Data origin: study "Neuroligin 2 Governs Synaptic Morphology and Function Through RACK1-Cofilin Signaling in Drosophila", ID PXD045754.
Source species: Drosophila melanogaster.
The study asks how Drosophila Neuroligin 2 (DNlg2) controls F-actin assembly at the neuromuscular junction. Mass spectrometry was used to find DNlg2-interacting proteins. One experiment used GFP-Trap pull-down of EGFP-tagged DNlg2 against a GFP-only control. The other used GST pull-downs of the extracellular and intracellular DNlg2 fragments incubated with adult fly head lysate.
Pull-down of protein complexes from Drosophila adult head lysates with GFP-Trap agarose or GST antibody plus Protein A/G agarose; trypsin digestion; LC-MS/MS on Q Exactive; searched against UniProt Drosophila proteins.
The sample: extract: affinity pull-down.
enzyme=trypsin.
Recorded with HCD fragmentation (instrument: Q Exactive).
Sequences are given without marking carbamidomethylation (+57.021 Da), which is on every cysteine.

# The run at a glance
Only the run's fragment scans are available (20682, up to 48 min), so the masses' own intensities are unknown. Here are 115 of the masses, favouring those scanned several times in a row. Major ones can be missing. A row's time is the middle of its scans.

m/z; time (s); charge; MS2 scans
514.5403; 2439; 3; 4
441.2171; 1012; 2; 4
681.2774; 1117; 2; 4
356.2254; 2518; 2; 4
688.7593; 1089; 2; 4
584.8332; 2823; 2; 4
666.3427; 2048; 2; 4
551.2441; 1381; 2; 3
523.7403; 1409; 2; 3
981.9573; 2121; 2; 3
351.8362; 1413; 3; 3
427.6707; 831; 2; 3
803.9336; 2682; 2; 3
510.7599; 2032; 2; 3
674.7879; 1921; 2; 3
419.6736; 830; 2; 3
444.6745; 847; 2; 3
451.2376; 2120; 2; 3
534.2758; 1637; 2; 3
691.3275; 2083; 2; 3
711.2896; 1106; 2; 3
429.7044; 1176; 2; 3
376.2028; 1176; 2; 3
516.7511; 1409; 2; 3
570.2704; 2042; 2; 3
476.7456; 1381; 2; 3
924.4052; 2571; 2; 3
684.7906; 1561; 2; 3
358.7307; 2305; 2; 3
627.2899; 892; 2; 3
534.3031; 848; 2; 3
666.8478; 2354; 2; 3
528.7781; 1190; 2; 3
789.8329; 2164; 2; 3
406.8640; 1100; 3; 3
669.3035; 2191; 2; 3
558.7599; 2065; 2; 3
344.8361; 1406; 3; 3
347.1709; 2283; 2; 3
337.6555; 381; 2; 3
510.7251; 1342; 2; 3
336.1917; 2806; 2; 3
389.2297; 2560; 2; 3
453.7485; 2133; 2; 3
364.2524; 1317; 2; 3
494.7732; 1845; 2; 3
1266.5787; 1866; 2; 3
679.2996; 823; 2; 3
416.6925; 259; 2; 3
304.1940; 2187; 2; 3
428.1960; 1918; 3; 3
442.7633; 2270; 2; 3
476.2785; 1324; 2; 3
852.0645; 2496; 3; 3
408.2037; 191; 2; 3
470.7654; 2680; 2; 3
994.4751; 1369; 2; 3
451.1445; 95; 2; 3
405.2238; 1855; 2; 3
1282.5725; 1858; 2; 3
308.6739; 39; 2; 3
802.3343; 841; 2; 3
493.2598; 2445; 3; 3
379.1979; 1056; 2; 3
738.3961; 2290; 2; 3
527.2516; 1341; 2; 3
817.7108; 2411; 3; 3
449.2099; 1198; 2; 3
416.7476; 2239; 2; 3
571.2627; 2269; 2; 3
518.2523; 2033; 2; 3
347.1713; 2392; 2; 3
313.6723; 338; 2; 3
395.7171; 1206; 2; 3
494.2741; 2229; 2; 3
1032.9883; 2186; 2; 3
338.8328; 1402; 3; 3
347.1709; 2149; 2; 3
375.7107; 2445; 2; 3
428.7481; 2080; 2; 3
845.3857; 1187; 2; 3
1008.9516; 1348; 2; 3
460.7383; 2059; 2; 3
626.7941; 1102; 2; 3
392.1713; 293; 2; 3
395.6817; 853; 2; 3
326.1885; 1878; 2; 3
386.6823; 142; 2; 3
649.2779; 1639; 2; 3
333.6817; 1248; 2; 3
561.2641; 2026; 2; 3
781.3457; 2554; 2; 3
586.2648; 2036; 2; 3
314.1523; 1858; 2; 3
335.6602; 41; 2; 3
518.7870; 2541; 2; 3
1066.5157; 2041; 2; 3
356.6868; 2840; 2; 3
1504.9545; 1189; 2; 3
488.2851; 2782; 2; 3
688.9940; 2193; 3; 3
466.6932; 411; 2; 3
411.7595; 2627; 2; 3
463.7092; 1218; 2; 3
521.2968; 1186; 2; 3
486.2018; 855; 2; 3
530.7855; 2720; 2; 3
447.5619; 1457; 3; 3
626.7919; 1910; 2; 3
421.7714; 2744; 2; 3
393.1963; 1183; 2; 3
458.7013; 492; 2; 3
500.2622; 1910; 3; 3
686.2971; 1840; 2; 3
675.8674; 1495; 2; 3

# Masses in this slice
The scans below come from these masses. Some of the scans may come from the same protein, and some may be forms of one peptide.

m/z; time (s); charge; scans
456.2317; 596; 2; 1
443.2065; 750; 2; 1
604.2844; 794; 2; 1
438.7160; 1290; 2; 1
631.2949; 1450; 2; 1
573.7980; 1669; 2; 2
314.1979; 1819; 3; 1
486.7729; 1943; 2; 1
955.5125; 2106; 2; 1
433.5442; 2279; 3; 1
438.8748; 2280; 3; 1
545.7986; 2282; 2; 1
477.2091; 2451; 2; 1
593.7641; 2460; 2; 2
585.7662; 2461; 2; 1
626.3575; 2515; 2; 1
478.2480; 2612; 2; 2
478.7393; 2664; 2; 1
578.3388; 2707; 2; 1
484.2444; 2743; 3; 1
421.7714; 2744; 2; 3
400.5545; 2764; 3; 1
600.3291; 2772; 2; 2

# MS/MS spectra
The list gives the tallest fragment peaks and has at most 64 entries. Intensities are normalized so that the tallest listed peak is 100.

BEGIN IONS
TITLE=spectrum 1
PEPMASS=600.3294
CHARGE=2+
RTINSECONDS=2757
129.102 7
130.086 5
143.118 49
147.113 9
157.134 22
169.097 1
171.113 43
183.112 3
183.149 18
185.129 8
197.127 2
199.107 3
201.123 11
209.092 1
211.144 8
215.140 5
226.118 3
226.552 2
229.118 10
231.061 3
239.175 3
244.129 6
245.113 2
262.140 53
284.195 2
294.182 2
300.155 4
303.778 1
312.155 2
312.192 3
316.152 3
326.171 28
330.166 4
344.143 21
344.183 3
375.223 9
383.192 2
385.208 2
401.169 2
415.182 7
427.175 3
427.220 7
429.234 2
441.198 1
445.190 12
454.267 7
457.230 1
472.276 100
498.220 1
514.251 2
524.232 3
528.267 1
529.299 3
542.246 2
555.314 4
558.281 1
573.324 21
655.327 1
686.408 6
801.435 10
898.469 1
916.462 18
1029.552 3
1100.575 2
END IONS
Labelled peaks:
ion	m/z
y1-H2O	129.102
y1-NH3	130.086
a2	143.118
y1	147.113
AI-CO internal	157.134
b2	171.113
PI-CO internal	183.149
AI internal	185.129
IT-H2O internal	197.127
TP internal	199.107
ID-CO internal	201.123
PI internal	211.144
IT internal	215.140
ID internal	229.118
DD internal	231.061
y2-H2O	244.129
y2-NH3	245.113
y2	262.140
b3	284.195
ITP-H2O internal	294.182
AID internal	300.155
DIT-H2O internal	312.155
ITP internal	312.192
PID internal	326.171
DIT internal	330.166
IDD internal	344.143
y3	375.223
AIDD internal	415.182
DITP internal	427.220
DDIT internal	445.190
y4-H2O	454.267
IDDI internal	457.230
y4	472.276
b5	514.251
y5-H2O	555.314
y5	573.324
y6	686.408
y7	801.435
y8	916.462
y9	1029.552
y10	1100.575
Hits:
1) VAIDDITPIDK - 99%

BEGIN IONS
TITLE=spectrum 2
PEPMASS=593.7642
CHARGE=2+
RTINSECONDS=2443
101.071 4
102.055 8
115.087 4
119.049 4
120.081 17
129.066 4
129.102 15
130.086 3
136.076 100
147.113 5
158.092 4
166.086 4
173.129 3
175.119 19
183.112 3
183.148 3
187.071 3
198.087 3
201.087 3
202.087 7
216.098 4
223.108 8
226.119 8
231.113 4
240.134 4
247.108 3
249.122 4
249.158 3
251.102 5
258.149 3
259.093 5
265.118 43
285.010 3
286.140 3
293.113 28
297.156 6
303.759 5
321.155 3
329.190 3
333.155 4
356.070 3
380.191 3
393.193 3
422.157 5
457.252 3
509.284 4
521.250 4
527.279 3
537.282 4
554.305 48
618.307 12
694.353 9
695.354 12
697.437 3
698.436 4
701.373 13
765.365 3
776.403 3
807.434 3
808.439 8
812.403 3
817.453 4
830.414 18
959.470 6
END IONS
Labelled peaks:
ion	m/z
Q immonium	101.071
E immonium	102.055
F immonium	120.081
Y immonium	136.076
y1-NH3	158.092
y1	175.119
PQ internal	226.119
EE internal	259.093
a2	265.118
b2	293.113
PQA internal	297.156
y3	393.193
b3	422.157
y4-CH4SO	457.252
y4	521.250
y5-CH4SO	554.305
y5	618.307
y6-CH4SO	701.373
y6	765.365
y7-CH4SO	830.414
Hits:
1) YEEFPQAM[Oxidation]R - 99%

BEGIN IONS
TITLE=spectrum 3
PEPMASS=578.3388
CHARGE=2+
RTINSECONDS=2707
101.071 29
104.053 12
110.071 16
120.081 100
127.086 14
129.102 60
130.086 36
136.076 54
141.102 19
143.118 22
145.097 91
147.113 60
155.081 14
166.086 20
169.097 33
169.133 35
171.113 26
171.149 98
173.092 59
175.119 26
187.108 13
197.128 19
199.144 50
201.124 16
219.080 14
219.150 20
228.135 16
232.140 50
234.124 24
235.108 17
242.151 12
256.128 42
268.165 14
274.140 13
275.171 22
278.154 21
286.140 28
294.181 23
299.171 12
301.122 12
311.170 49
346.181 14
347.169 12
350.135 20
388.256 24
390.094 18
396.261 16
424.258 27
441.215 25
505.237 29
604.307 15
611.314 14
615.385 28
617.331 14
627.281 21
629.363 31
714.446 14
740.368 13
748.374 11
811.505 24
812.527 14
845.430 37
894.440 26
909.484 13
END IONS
Labelled peaks:
ion	m/z
y1-H2O	129.102
y1-NH3	130.086
a2	145.097
y1	147.113
b2-H2O	155.081
b2	173.092
y2-NH3	201.124
LGA internal	242.151
b3-H2O	256.128
APV internal	268.165
b3	274.140
y3	275.171
PVN internal	311.170
y4	388.256
PVNI internal	424.258
y6	615.385
y7	714.446
y8	811.505
Hits:
1) TATAPVNILGAK - 99%

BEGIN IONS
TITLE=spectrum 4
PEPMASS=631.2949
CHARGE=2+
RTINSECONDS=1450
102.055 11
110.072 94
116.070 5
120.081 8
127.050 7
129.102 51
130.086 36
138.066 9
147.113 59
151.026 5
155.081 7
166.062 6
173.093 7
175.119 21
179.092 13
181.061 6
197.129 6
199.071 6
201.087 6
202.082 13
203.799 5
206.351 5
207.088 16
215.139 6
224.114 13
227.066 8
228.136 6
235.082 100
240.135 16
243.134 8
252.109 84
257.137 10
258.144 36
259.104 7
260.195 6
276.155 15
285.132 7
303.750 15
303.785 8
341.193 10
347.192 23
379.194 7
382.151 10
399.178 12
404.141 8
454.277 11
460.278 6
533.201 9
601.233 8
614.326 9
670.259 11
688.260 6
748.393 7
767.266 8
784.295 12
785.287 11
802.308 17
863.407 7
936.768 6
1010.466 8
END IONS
Labelled peaks:
ion	m/z
E immonium	102.055
H immonium	110.072
F immonium	120.081
y1-H2O	129.102
y1-NH3	130.086
y1	147.113
AE-CO internal	173.093
AE internal	201.087
SN internal	202.082
a2	224.114
NI internal	228.136
b2-NH3	235.082
b2	252.109
HF-CO internal	257.137
y2-H2O	258.144
y2	276.155
HF internal	285.132
y3	347.192
b3-NH3	382.151
b3	399.178
DSSN internal	404.141
y4	460.278
b5	601.233
b6-H2O	670.259
b6	688.260
y7	748.393
b7-H2O	784.295
b7-NH3	785.287
b7	802.308
y8	863.407
y9	1010.466
Hits:
1) NHFDSSNIAEK - 99%

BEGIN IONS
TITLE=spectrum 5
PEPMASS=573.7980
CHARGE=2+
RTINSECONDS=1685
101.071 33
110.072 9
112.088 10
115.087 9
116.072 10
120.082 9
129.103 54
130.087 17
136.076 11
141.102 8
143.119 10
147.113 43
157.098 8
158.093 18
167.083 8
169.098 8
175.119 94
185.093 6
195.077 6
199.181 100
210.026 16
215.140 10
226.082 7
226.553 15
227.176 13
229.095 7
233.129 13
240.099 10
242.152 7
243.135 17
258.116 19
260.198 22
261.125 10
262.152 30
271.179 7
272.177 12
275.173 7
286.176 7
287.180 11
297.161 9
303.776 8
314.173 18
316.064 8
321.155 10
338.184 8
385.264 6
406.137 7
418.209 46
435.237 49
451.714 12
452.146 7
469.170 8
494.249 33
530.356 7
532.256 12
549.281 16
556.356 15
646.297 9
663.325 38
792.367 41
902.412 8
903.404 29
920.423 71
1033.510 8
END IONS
Labelled peaks:
ion	m/z
Q immonium	101.071
R-NH3 immonium	112.088
Y immonium	136.076
y1-NH3	158.093
y1	175.119
a2	199.181
b2	227.176
NN internal	229.095
PY-CO internal	233.129
IQ internal	242.152
PY internal	261.125
y2-NH3	321.155
y2	338.184
y3-NH3	418.209
y3	435.237
y7-H2O(2+)	451.714
y4-NH3	532.256
y4	549.281
y5-NH3	646.297
y5	663.325
y6	792.367
y7-H2O	902.412
y7-NH3	903.404
y7	920.423
y8	1033.510
Hits:
1) LIQENNPYR - 99%

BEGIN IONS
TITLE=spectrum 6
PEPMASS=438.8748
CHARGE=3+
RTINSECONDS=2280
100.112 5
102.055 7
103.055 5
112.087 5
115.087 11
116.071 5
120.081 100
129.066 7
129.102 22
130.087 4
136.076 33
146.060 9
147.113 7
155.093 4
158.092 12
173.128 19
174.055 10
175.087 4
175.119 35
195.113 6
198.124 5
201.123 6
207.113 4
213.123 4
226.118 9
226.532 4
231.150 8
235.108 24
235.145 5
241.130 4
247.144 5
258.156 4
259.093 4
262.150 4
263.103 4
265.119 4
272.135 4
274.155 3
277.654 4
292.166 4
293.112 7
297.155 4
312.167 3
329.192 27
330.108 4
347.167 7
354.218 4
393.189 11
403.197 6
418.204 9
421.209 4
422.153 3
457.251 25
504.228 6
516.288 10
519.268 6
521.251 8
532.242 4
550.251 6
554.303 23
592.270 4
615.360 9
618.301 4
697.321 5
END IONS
Relative to scan 2, this peptide measures about 128.09 Da heavier. Shared peaks include scan 2's y1, y3, y4 and y5. Shifted by that mass: that scan's b2 to 421.209 (b3 here), b3 to 550.251 (b4 here).
Labelled peaks:
ion	m/z
E immonium	102.055
R-NH3 immonium	112.087
F immonium	120.081
Y immonium	136.076
y1-NH3	158.092
y1	175.119
y2-CH4SO	258.156
b2-H2O	274.155
b2	292.166
PQA internal	297.155
y3-CH4SO	329.192
y3	393.189
b3-H2O	403.197
b3	421.209
YEE internal	422.153
y4-CH4SO	457.251
y4-NH3	504.228
y4	521.251
b4-H2O	532.242
b4	550.251
y5-CH4SO	554.303
y5	618.301
b5	697.321
Hits:
1) KYEEFPQAM[Oxidation]R - 99%

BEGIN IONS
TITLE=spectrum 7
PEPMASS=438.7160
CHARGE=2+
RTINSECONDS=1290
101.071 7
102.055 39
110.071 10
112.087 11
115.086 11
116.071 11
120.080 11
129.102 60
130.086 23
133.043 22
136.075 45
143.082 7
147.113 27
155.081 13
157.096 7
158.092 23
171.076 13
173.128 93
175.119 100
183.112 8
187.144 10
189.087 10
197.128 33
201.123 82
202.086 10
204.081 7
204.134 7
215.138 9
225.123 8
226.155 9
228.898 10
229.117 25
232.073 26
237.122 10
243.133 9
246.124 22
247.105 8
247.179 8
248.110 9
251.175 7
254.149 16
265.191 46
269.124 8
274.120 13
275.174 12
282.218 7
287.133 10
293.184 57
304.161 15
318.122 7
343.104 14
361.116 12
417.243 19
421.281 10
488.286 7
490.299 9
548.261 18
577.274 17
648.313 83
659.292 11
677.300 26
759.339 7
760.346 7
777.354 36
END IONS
Labelled peaks:
ion	m/z
E immonium	102.055
R-NH3 immonium	112.087
C(cam) immonium	133.043
y1-NH3	158.092
y1	175.119
a2	201.123
b2	229.117
y2-NH3	287.133
y2	304.161
EAC-H2O internal	343.104
EAC internal	361.116
y3	417.243
y4	577.274
y5	648.313
y6-H2O	759.339
y6	777.354
Hits:
1) VEACLER - 99%

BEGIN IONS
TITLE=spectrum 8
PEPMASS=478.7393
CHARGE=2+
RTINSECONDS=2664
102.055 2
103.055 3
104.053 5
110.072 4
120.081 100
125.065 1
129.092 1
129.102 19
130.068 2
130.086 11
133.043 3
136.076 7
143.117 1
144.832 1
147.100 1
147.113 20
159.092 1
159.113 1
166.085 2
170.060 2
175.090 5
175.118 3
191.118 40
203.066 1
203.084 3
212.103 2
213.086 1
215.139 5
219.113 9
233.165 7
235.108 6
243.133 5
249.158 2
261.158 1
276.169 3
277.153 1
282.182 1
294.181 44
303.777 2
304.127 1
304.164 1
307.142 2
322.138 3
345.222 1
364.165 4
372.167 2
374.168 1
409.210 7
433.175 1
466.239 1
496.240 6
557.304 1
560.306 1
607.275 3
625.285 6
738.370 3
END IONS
Labelled peaks:
ion	m/z
E immonium	102.055
F immonium	120.081
y1-H2O	129.102
y1-NH3	130.086
y1	147.113
a2	191.118
SN[Deamidated] internal	203.066
IE-CO internal	215.139
b2	219.113
FI-CO internal	233.165
IE internal	243.133
FI internal	261.158
y2-H2O	276.169
y2-NH3	277.153
y2	294.181
y3	409.210
y4	496.240
y5-H2O	607.275
y5	625.285
y6	738.370
Hits:
1) AFIESN[Deamidated]FK - 99%

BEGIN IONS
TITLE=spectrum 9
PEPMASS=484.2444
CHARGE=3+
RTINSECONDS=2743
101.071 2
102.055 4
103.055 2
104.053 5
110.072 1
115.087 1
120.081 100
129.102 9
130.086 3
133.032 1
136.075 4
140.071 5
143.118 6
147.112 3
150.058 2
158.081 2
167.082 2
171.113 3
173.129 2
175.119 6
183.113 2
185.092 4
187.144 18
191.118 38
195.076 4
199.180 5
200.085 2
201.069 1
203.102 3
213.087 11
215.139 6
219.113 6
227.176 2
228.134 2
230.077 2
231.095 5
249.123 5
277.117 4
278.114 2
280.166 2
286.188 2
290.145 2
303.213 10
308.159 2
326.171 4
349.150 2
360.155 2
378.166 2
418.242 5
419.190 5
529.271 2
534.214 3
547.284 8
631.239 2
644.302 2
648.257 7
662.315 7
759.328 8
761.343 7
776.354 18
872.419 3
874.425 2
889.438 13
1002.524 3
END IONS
Labelled peaks:
ion	m/z
E immonium	102.055
F immonium	120.081
y1-H2O	129.102
y1-NH3	130.086
y1	147.112
TL-CO internal	187.144
a2	191.118
LL-CO internal	199.180
TL internal	215.139
b2	219.113
LL internal	227.176
LN internal	228.134
ND internal	230.077
FE-CO internal	249.123
FE internal	277.117
y2-NH3	286.188
y2	303.213
FET-H2O internal	360.155
FET internal	378.166
y3	418.242
y4-H2O	529.271
y4	547.284
y5-H2O	644.302
y5	662.315
y6-NH3	759.328
y6	776.354
y7-NH3	872.419
y7	889.438
y8	1002.524
Hits:
1) AFETLLNDEDRK - 99%

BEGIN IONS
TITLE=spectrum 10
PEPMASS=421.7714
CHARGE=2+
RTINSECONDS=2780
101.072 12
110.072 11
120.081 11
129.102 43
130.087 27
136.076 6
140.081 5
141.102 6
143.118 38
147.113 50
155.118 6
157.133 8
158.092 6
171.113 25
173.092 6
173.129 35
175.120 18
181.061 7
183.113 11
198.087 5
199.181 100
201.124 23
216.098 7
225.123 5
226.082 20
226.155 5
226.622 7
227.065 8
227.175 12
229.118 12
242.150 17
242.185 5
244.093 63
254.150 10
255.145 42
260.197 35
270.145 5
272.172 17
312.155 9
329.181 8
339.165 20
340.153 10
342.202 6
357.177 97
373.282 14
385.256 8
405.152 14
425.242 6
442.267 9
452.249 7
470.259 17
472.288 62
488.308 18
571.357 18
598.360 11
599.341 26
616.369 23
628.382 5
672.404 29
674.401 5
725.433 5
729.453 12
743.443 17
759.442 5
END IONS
Labelled peaks:
ion	m/z
Q immonium	101.072
y1-H2O	129.102
y1-NH3	130.087
y1	147.113
a2	199.181
b2	227.175
y2-H2O	242.185
y2	260.197
DII internal	342.202
IQD internal	357.177
y3	373.282
a4	442.267
b4-H2O	452.249
b4	470.259
y4	488.308
y5-H2O	598.360
y5-NH3	599.341
y5	616.369
y6	729.453
Hits:
1) LIQDIIK - 95%

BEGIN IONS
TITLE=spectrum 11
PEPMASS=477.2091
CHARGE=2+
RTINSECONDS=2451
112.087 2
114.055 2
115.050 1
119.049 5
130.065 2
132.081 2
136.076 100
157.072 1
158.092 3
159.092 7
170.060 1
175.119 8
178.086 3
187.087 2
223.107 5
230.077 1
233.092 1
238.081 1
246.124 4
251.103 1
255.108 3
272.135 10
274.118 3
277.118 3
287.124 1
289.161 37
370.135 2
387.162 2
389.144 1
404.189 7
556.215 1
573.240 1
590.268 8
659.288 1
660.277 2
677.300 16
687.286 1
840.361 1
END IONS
Labelled peaks:
ion	m/z
R-NH3 immonium	112.087
b1	114.055
Y immonium	136.076
y1-NH3	158.092
W immonium	159.092
y1	175.119
YS-CO internal	223.107
DN internal	230.077
YS-H2O internal	233.092
SW-CO internal	246.124
YS internal	251.103
y2-NH3	272.135
SW internal	274.118
b2	277.118
y4-NH3(2+)	287.124
y2	289.161
y3-NH3	387.162
SWD internal	389.144
y3	404.189
y4-NH3	573.240
y4	590.268
y5-H2O	659.288
y5-NH3	660.277
y5	677.300
y6	840.361
Hits:
1) [Acetyl]-AYSWDNR - 99%

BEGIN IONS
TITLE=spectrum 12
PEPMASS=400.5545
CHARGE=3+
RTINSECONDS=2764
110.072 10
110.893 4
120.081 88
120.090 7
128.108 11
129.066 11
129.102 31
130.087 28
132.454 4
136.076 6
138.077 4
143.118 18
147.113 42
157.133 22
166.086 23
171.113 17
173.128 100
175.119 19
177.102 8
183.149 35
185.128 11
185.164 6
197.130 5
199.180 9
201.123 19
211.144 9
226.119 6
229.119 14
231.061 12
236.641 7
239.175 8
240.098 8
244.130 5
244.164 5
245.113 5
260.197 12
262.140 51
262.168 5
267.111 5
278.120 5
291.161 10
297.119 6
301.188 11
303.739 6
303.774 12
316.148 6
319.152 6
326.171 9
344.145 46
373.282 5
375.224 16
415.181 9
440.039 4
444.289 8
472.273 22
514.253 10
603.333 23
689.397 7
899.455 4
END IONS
The same neutral mass as scan 1, at another charge and at about the same time. Recurring here: that scan's b2, b5, y1, y2, y3 and y4.
Labelled peaks:
ion	m/z
y1-H2O	129.102
y1-NH3	130.087
a2	143.118
y1	147.113
b2	171.113
y4(2+)	236.641
y2-H2O	244.130
y2-NH3	245.113
y2	262.140
PID internal	326.171
IDD internal	344.145
y3	375.224
AIDD internal	415.181
y4	472.273
b5	514.253
Hits:
1) VAIDDITPIDK - 99%

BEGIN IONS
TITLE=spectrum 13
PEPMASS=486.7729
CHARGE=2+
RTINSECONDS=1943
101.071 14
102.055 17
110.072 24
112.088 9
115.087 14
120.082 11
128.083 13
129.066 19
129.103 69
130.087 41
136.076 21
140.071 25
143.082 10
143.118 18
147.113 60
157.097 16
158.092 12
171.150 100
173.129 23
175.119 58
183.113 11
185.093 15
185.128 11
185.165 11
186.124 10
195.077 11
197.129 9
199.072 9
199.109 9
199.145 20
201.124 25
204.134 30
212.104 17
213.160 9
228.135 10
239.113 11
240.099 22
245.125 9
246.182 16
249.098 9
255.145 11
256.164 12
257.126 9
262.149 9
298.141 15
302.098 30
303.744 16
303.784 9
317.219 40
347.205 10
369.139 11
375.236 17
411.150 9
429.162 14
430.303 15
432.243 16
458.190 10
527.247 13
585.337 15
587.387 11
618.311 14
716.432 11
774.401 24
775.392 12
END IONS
Labelled peaks:
ion	m/z
y1-H2O	129.103
y1-NH3	130.087
y1	147.113
a2	171.150
y2-H2O	186.124
b2	199.145
y2	204.134
GVA internal	228.135
b3	256.164
ADD internal	302.098
y3	317.219
y4	432.243
y6	618.311
y8	774.401
Hits:
1) VVGVADDIGK - 99%

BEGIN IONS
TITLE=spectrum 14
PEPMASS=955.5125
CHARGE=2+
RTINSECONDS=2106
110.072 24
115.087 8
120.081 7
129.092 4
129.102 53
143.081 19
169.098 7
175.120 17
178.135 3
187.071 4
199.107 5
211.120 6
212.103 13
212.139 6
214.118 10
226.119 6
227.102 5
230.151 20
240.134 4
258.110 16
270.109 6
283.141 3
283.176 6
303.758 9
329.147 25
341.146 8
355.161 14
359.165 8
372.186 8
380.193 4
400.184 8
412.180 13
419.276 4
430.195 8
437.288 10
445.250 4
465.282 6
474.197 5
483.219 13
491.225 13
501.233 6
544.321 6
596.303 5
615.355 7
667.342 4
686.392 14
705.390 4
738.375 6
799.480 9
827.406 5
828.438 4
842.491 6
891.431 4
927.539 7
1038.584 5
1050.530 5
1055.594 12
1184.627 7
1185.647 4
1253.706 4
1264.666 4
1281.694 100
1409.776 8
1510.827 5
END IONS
Labelled peaks:
ion	m/z
a2	115.087
b2	143.081
y1	175.120
AD internal	187.071
PE-CO internal	199.107
TK-H2O internal	212.139
b3	214.118
PE internal	227.102
TK internal	230.151
EQ internal	258.110
b4	329.147
PEQ internal	355.161
a5	372.186
b5	400.184
y4	445.250
b6-H2O	483.219
b6	501.233
y5	544.321
PEQQL internal	596.303
y6	615.355
PEQQLA internal	667.342
y7	686.392
y13(2+)	705.390
y8	799.480
y9	927.539
y10-NH3	1038.584
y10	1055.594
y11	1184.627
y12-NH3	1264.666
y12	1281.694
y13	1409.776
y14	1510.827
Hits:
1) AAADATKPEQQLAAVQAAR - 99%

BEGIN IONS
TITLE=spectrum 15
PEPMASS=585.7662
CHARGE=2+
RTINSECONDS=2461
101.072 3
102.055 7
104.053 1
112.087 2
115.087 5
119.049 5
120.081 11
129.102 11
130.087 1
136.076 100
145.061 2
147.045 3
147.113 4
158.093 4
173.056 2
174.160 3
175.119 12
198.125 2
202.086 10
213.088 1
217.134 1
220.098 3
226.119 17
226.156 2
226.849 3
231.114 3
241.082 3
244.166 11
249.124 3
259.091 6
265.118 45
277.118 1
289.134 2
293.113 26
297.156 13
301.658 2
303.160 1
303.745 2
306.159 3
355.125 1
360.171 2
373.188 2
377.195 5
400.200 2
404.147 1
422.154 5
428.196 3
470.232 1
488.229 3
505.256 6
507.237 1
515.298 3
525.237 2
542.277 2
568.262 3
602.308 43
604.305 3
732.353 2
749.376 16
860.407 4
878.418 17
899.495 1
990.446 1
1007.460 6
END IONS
Compared with scan 2, the neutral mass is about 16.00 Da lighter. Recurring here: scan 2's b2, b3 and y1. Shifted by that mass: scan 2's y3 to 377.195, y4 to 505.256, y5 to 602.308, y6 to 749.376.
Labelled peaks:
ion	m/z
Q immonium	101.072
E immonium	102.055
M immonium	104.053
R-NH3 immonium	112.087
F immonium	120.081
Y immonium	136.076
y1-NH3	158.093
y1	175.119
PQ-CO internal	198.125
PQ internal	226.119
EE-H2O internal	241.082
EF-CO internal	249.124
EE internal	259.091
a2	265.118
EF internal	277.118
y2-NH3	289.134
b2	293.113
PQA internal	297.156
y5(2+)	301.658
y2	306.159
y3-NH3	360.171
FPQ internal	373.188
y3	377.195
b3-H2O	404.147
b3	422.154
PQAM internal	428.196
y4-NH3	488.229
y4	505.256
y5	602.308
y6-NH3	732.353
y6	749.376
y7-H2O	860.407
y7	878.418
y8	1007.460
Hits:
1) YEEFPQAMR - 99%

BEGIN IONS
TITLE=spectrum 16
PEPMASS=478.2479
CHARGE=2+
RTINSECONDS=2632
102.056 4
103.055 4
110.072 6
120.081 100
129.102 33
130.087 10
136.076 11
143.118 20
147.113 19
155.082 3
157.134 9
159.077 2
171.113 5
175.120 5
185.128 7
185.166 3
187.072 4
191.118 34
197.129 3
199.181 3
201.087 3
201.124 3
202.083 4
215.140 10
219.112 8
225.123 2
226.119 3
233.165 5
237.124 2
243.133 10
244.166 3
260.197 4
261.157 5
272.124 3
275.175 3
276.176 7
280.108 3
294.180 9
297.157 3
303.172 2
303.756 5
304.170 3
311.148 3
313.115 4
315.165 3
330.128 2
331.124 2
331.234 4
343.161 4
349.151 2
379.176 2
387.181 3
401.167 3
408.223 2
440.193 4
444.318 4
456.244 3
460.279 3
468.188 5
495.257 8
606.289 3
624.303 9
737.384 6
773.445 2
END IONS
Compared with scan 8, the neutral mass is about 0.98 Da lighter. Recurring here: that scan's b2, y1 and y2. Moved by the same mass: that scan's y3 to 408.223, y4 to 495.257, y5 to 624.303, y6 to 737.384.
Labelled peaks:
ion	m/z
E immonium	102.056
F immonium	120.081
y1-H2O	129.102
y1-NH3	130.087
y1	147.113
a2	191.118
SN internal	202.083
IE-CO internal	215.140
b2	219.112
IE-H2O internal	225.123
FI-CO internal	233.165
IE internal	243.133
FI internal	261.157
y2	294.180
ESN-H2O internal	313.115
ESN internal	331.124
SNF internal	349.151
y3	408.223
y4	495.257
y5-H2O	606.289
y5	624.303
y6	737.384
Hits:
1) AFIESNFK - 99%

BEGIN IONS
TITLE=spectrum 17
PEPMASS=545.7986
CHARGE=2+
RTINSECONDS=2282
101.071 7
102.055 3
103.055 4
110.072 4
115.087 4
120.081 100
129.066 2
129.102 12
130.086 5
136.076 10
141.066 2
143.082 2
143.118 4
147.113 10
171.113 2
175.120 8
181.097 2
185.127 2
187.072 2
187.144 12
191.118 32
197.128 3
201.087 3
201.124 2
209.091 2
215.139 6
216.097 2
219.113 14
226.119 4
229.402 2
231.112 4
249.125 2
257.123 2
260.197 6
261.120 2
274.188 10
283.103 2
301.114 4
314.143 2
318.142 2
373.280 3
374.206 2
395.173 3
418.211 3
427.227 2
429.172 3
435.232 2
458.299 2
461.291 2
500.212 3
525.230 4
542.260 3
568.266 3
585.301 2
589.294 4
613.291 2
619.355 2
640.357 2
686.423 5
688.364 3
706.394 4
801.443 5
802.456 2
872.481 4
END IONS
Labelled peaks:
ion	m/z
Q immonium	101.071
AA-CO internal	115.087
F immonium	120.081
y1-H2O	129.102
y1-NH3	130.086
AA internal	143.082
y1	147.113
AN[Deamidated] internal	187.072
a2	191.118
b2	219.113
QQ internal	257.123
y2	260.197
N[Deamidated]GQ internal	301.114
GQQ internal	314.143
y3	373.280
GQQL internal	427.227
N[Deamidated]GQQ internal	429.172
y6	686.423
y7	801.443
y8	872.481
Hits:
1) FAAN[Deamidated]GQQLIK - 99%

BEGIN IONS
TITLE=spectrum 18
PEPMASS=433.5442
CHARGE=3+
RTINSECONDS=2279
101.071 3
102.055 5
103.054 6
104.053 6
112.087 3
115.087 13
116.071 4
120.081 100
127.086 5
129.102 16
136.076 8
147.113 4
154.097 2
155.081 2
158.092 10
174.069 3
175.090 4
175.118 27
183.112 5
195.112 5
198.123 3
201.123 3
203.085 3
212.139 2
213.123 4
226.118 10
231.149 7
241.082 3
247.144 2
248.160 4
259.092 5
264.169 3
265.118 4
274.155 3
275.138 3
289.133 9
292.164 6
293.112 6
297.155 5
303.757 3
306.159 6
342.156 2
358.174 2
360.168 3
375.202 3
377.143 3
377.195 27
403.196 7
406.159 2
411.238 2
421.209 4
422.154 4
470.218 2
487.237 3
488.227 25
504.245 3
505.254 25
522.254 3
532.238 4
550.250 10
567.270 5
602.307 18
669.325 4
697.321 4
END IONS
Compared with scan 6, the neutral mass is about 15.99 Da lighter. Recurring here: scan 6's b2, b3, b4, b5 and y1. Moved by the same mass: that scan's y3 to 377.195, y4 to 505.254, y5 to 602.307.
Labelled peaks:
ion	m/z
Q immonium	101.071
E immonium	102.055
M immonium	104.053
R-NH3 immonium	112.087
F immonium	120.081
Y immonium	136.076
y1-NH3	158.092
AM-CO internal	175.090
y1	175.118
PQ-CO internal	198.123
AM internal	203.085
PQ internal	226.118
EE-H2O internal	241.082
EE internal	259.092
a2	264.169
YE-CO internal	265.118
b2-H2O	274.155
b2-NH3	275.138
y2-NH3	289.133
b2	292.164
YE internal	293.112
PQA internal	297.155
y2	306.159
y3-NH3	360.168
y3	377.195
b3-H2O	403.196
EEF internal	406.159
b3	421.209
YEE internal	422.154
y4-NH3	488.227
y4	505.254
a4	522.254
b4-H2O	532.238
b4	550.250
y5	602.307
a5	669.325
b5	697.321
Hits:
1) KYEEFPQAMR - 99%

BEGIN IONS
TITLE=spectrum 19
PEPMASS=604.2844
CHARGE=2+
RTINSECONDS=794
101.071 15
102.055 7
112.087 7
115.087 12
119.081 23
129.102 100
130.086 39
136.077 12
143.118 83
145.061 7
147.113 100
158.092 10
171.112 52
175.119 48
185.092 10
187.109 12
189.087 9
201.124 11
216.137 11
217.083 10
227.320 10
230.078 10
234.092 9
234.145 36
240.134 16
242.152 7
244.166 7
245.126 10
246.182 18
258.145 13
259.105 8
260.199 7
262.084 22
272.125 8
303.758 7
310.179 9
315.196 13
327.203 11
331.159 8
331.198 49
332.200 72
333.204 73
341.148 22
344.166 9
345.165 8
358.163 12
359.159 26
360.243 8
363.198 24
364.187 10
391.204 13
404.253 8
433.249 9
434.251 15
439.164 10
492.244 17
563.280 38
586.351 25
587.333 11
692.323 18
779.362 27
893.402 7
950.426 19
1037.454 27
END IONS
Labelled peaks:
ion	m/z
E immonium	102.055
R-NH3 immonium	112.087
a2	143.118
y1-NH3	158.092
b2	171.112
y1	175.119
b3-H2O	240.134
y2-NH3	245.126
b3	258.145
SGN internal	259.105
y3	363.198
y4	492.244
y5	563.280
y6	692.323
y7	779.362
y8	893.402
y9	950.426
y10	1037.454
Hits:
1) GLSGNSEAETSR - 99%

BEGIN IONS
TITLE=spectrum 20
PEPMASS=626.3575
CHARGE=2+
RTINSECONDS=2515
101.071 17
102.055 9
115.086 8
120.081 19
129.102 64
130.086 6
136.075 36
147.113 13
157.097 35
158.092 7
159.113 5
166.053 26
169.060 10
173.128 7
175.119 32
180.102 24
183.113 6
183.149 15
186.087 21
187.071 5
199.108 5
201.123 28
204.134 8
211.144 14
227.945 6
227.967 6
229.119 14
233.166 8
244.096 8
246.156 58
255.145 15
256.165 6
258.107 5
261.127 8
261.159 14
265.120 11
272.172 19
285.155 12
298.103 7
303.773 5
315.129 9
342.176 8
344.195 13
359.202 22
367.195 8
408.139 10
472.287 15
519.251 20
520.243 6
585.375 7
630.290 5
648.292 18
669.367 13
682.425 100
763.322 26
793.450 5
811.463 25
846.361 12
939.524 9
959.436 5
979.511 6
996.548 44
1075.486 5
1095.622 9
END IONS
Labelled peaks:
ion	m/z
Q immonium	101.071
E immonium	102.055
a2	129.102
b2	157.097
y1-NH3	158.092
LS-CO internal	173.128
y1	175.119
LS-H2O internal	183.113
PI-CO internal	183.149
GQ internal	186.087
LS internal	201.123
PI internal	211.144
y2-NH3	255.145
b3	256.165
QE internal	258.107
y2	272.172
VGQ internal	285.155
GQE internal	315.129
y3-NH3	342.176
y3	359.202
y4	472.287
y5	585.375
y6	682.425
y7-H2O	793.450
y7	811.463
y8	939.524
y9-NH3	979.511
y9	996.548
y10	1095.622
Hits:
1) GVVGQEPILSPR - 99%

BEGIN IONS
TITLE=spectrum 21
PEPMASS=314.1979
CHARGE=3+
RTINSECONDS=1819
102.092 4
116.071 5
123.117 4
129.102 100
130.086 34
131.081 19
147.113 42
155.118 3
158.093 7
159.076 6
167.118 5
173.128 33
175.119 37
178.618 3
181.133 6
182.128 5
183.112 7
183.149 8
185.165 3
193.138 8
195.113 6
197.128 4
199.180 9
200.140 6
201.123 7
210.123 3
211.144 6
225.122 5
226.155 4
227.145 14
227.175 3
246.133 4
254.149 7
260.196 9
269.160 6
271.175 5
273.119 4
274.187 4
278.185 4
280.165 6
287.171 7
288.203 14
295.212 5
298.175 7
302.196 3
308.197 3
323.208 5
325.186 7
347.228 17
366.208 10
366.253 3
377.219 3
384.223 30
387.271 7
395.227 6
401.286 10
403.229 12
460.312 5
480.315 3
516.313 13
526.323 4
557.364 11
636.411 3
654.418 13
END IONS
Labelled peaks:
ion	m/z
y1-H2O	129.102
y1-NH3	130.086
a2	131.081
y1	147.113
b2	159.076
y2	260.196
b3-H2O	269.160
PLS-H2O internal	280.165
b3	287.171
PLS internal	298.175
parent-H2O(3+)	308.197
KPP internal	323.208
y3	347.228
b4	384.223
PPLS internal	395.227
y4	460.312
y5	557.364
y6-H2O	636.411
y6	654.418
Hits:
1) SAKPPLSLK - 99%

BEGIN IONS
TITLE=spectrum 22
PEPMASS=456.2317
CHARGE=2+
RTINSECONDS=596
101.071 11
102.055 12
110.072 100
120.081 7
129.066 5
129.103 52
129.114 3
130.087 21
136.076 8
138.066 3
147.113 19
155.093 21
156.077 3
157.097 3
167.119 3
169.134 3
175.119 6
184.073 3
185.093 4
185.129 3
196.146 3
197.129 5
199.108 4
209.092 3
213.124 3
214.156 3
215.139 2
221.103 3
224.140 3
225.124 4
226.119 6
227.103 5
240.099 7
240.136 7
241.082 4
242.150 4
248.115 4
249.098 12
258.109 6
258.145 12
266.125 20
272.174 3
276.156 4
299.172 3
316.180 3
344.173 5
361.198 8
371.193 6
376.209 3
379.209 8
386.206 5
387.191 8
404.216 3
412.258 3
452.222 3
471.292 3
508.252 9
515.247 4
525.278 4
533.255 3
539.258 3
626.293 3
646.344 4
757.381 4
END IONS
Labelled peaks:
ion	m/z
Q immonium	101.071
E immonium	102.055
H immonium	110.072
y1-H2O	129.103
y1-NH3	130.087
y1	147.113
QL-CO internal	214.156
EQ-H2O internal	240.099
QL internal	242.150
b2-H2O	248.115
b2-NH3	249.098
EQ internal	258.109
y2-H2O	258.145
b2	266.125
y2	276.156
b3-H2O	361.198
QLE internal	371.193
b3	379.209
y3-H2O	386.206
y3-NH3	387.191
y3	404.216
b4	508.252
y4-H2O	515.247
y4	533.255
y5	646.344
y6-NH3	757.381
Hits:
1) HQLEQEK - 99%

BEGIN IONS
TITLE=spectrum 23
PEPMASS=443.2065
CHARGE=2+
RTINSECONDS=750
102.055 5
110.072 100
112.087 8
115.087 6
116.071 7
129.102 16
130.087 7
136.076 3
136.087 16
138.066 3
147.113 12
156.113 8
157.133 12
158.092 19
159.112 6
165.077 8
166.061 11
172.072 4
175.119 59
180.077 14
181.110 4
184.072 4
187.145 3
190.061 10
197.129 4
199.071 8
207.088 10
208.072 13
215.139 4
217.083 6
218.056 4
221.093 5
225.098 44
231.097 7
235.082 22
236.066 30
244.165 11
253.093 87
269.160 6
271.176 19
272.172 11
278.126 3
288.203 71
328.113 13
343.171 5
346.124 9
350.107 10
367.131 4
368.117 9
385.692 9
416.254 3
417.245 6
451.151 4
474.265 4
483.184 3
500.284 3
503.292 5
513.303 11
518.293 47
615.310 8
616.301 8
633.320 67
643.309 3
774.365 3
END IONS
Labelled peaks:
ion	m/z
E immonium	102.055
H immonium	110.072
R-NH3 immonium	112.087
y1-NH3	158.092
y1	175.119
DT-H2O internal	199.071
DT internal	217.083
a2	225.098
TE internal	231.097
b2-H2O	235.082
b2	253.093
y2-NH3	271.176
y2	288.203
DTE-H2O internal	328.113
DTE internal	346.124
b3-H2O	350.107
b3	368.117
y6(2+)	385.692
y3	417.245
HDTE internal	483.184
y4-H2O	500.284
y4	518.293
y5-H2O	615.310
y5	633.320
Hits:
1) DHDTEIR - 99%

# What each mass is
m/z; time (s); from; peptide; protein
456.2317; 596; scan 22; HQLEQEK; kst
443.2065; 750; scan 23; DHDTEIR; kst
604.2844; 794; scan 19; GLSGNSEAETSR; AP-2mu
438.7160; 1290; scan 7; VEACLER; kst
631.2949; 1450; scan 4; NHFDSSNIAEK; kst
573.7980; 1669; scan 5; LIQENNPYR; kst
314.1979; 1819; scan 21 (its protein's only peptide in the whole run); SAKPPLSLK; ND-ACP (rests on one peptide)
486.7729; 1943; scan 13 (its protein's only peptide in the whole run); VVGVADDIGK; Ufd4 (rests on one peptide)
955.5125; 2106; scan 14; AAADATKPEQQLAAVQAAR; Kap-alpha3
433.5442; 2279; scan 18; KYEEFPQAMR; Scp1
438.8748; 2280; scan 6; KYEEFPQAM[Oxidation]R; Scp1
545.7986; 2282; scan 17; FAAN[Deamidated]GQQLIK; kst
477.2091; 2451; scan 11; [Acetyl]-AYSWDNR; Scp1
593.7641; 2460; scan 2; YEEFPQAM[Oxidation]R; Scp1
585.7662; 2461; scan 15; YEEFPQAMR; Scp1
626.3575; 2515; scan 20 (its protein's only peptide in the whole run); GVVGQEPILSPR; POLDIP2 (rests on one peptide)
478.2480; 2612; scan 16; AFIESNFK; Scp1
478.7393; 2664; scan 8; AFIESN[Deamidated]FK; Scp1
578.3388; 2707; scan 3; TATAPVNILGAK; kst
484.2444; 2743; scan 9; AFETLLNDEDRK; Scp1
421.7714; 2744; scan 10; LIQDIIK; Sec24CD
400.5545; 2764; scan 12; VAIDDITPIDK; Scp1
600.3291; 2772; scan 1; VAIDDITPIDK; Scp1

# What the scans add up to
- Scans 1, 2, 6, 8, 9, 11, 12, 15, 16 and 18: 6 peptides of GH15296p (Scp1, Q8MSI2). These scans cover residues 2-8, 94-111 and 134-156 of its 189 residues.
- Scans 3, 4, 5, 7, 17, 22 and 23: 7 peptides of Karst, isoform E (kst, A8JNJ6). These scans cover residues 3216-3226, 3308-3314, 3318-3326, 3508-3514, 3523-3532, 3641-3647 and 3849-3860 of its 4337 residues.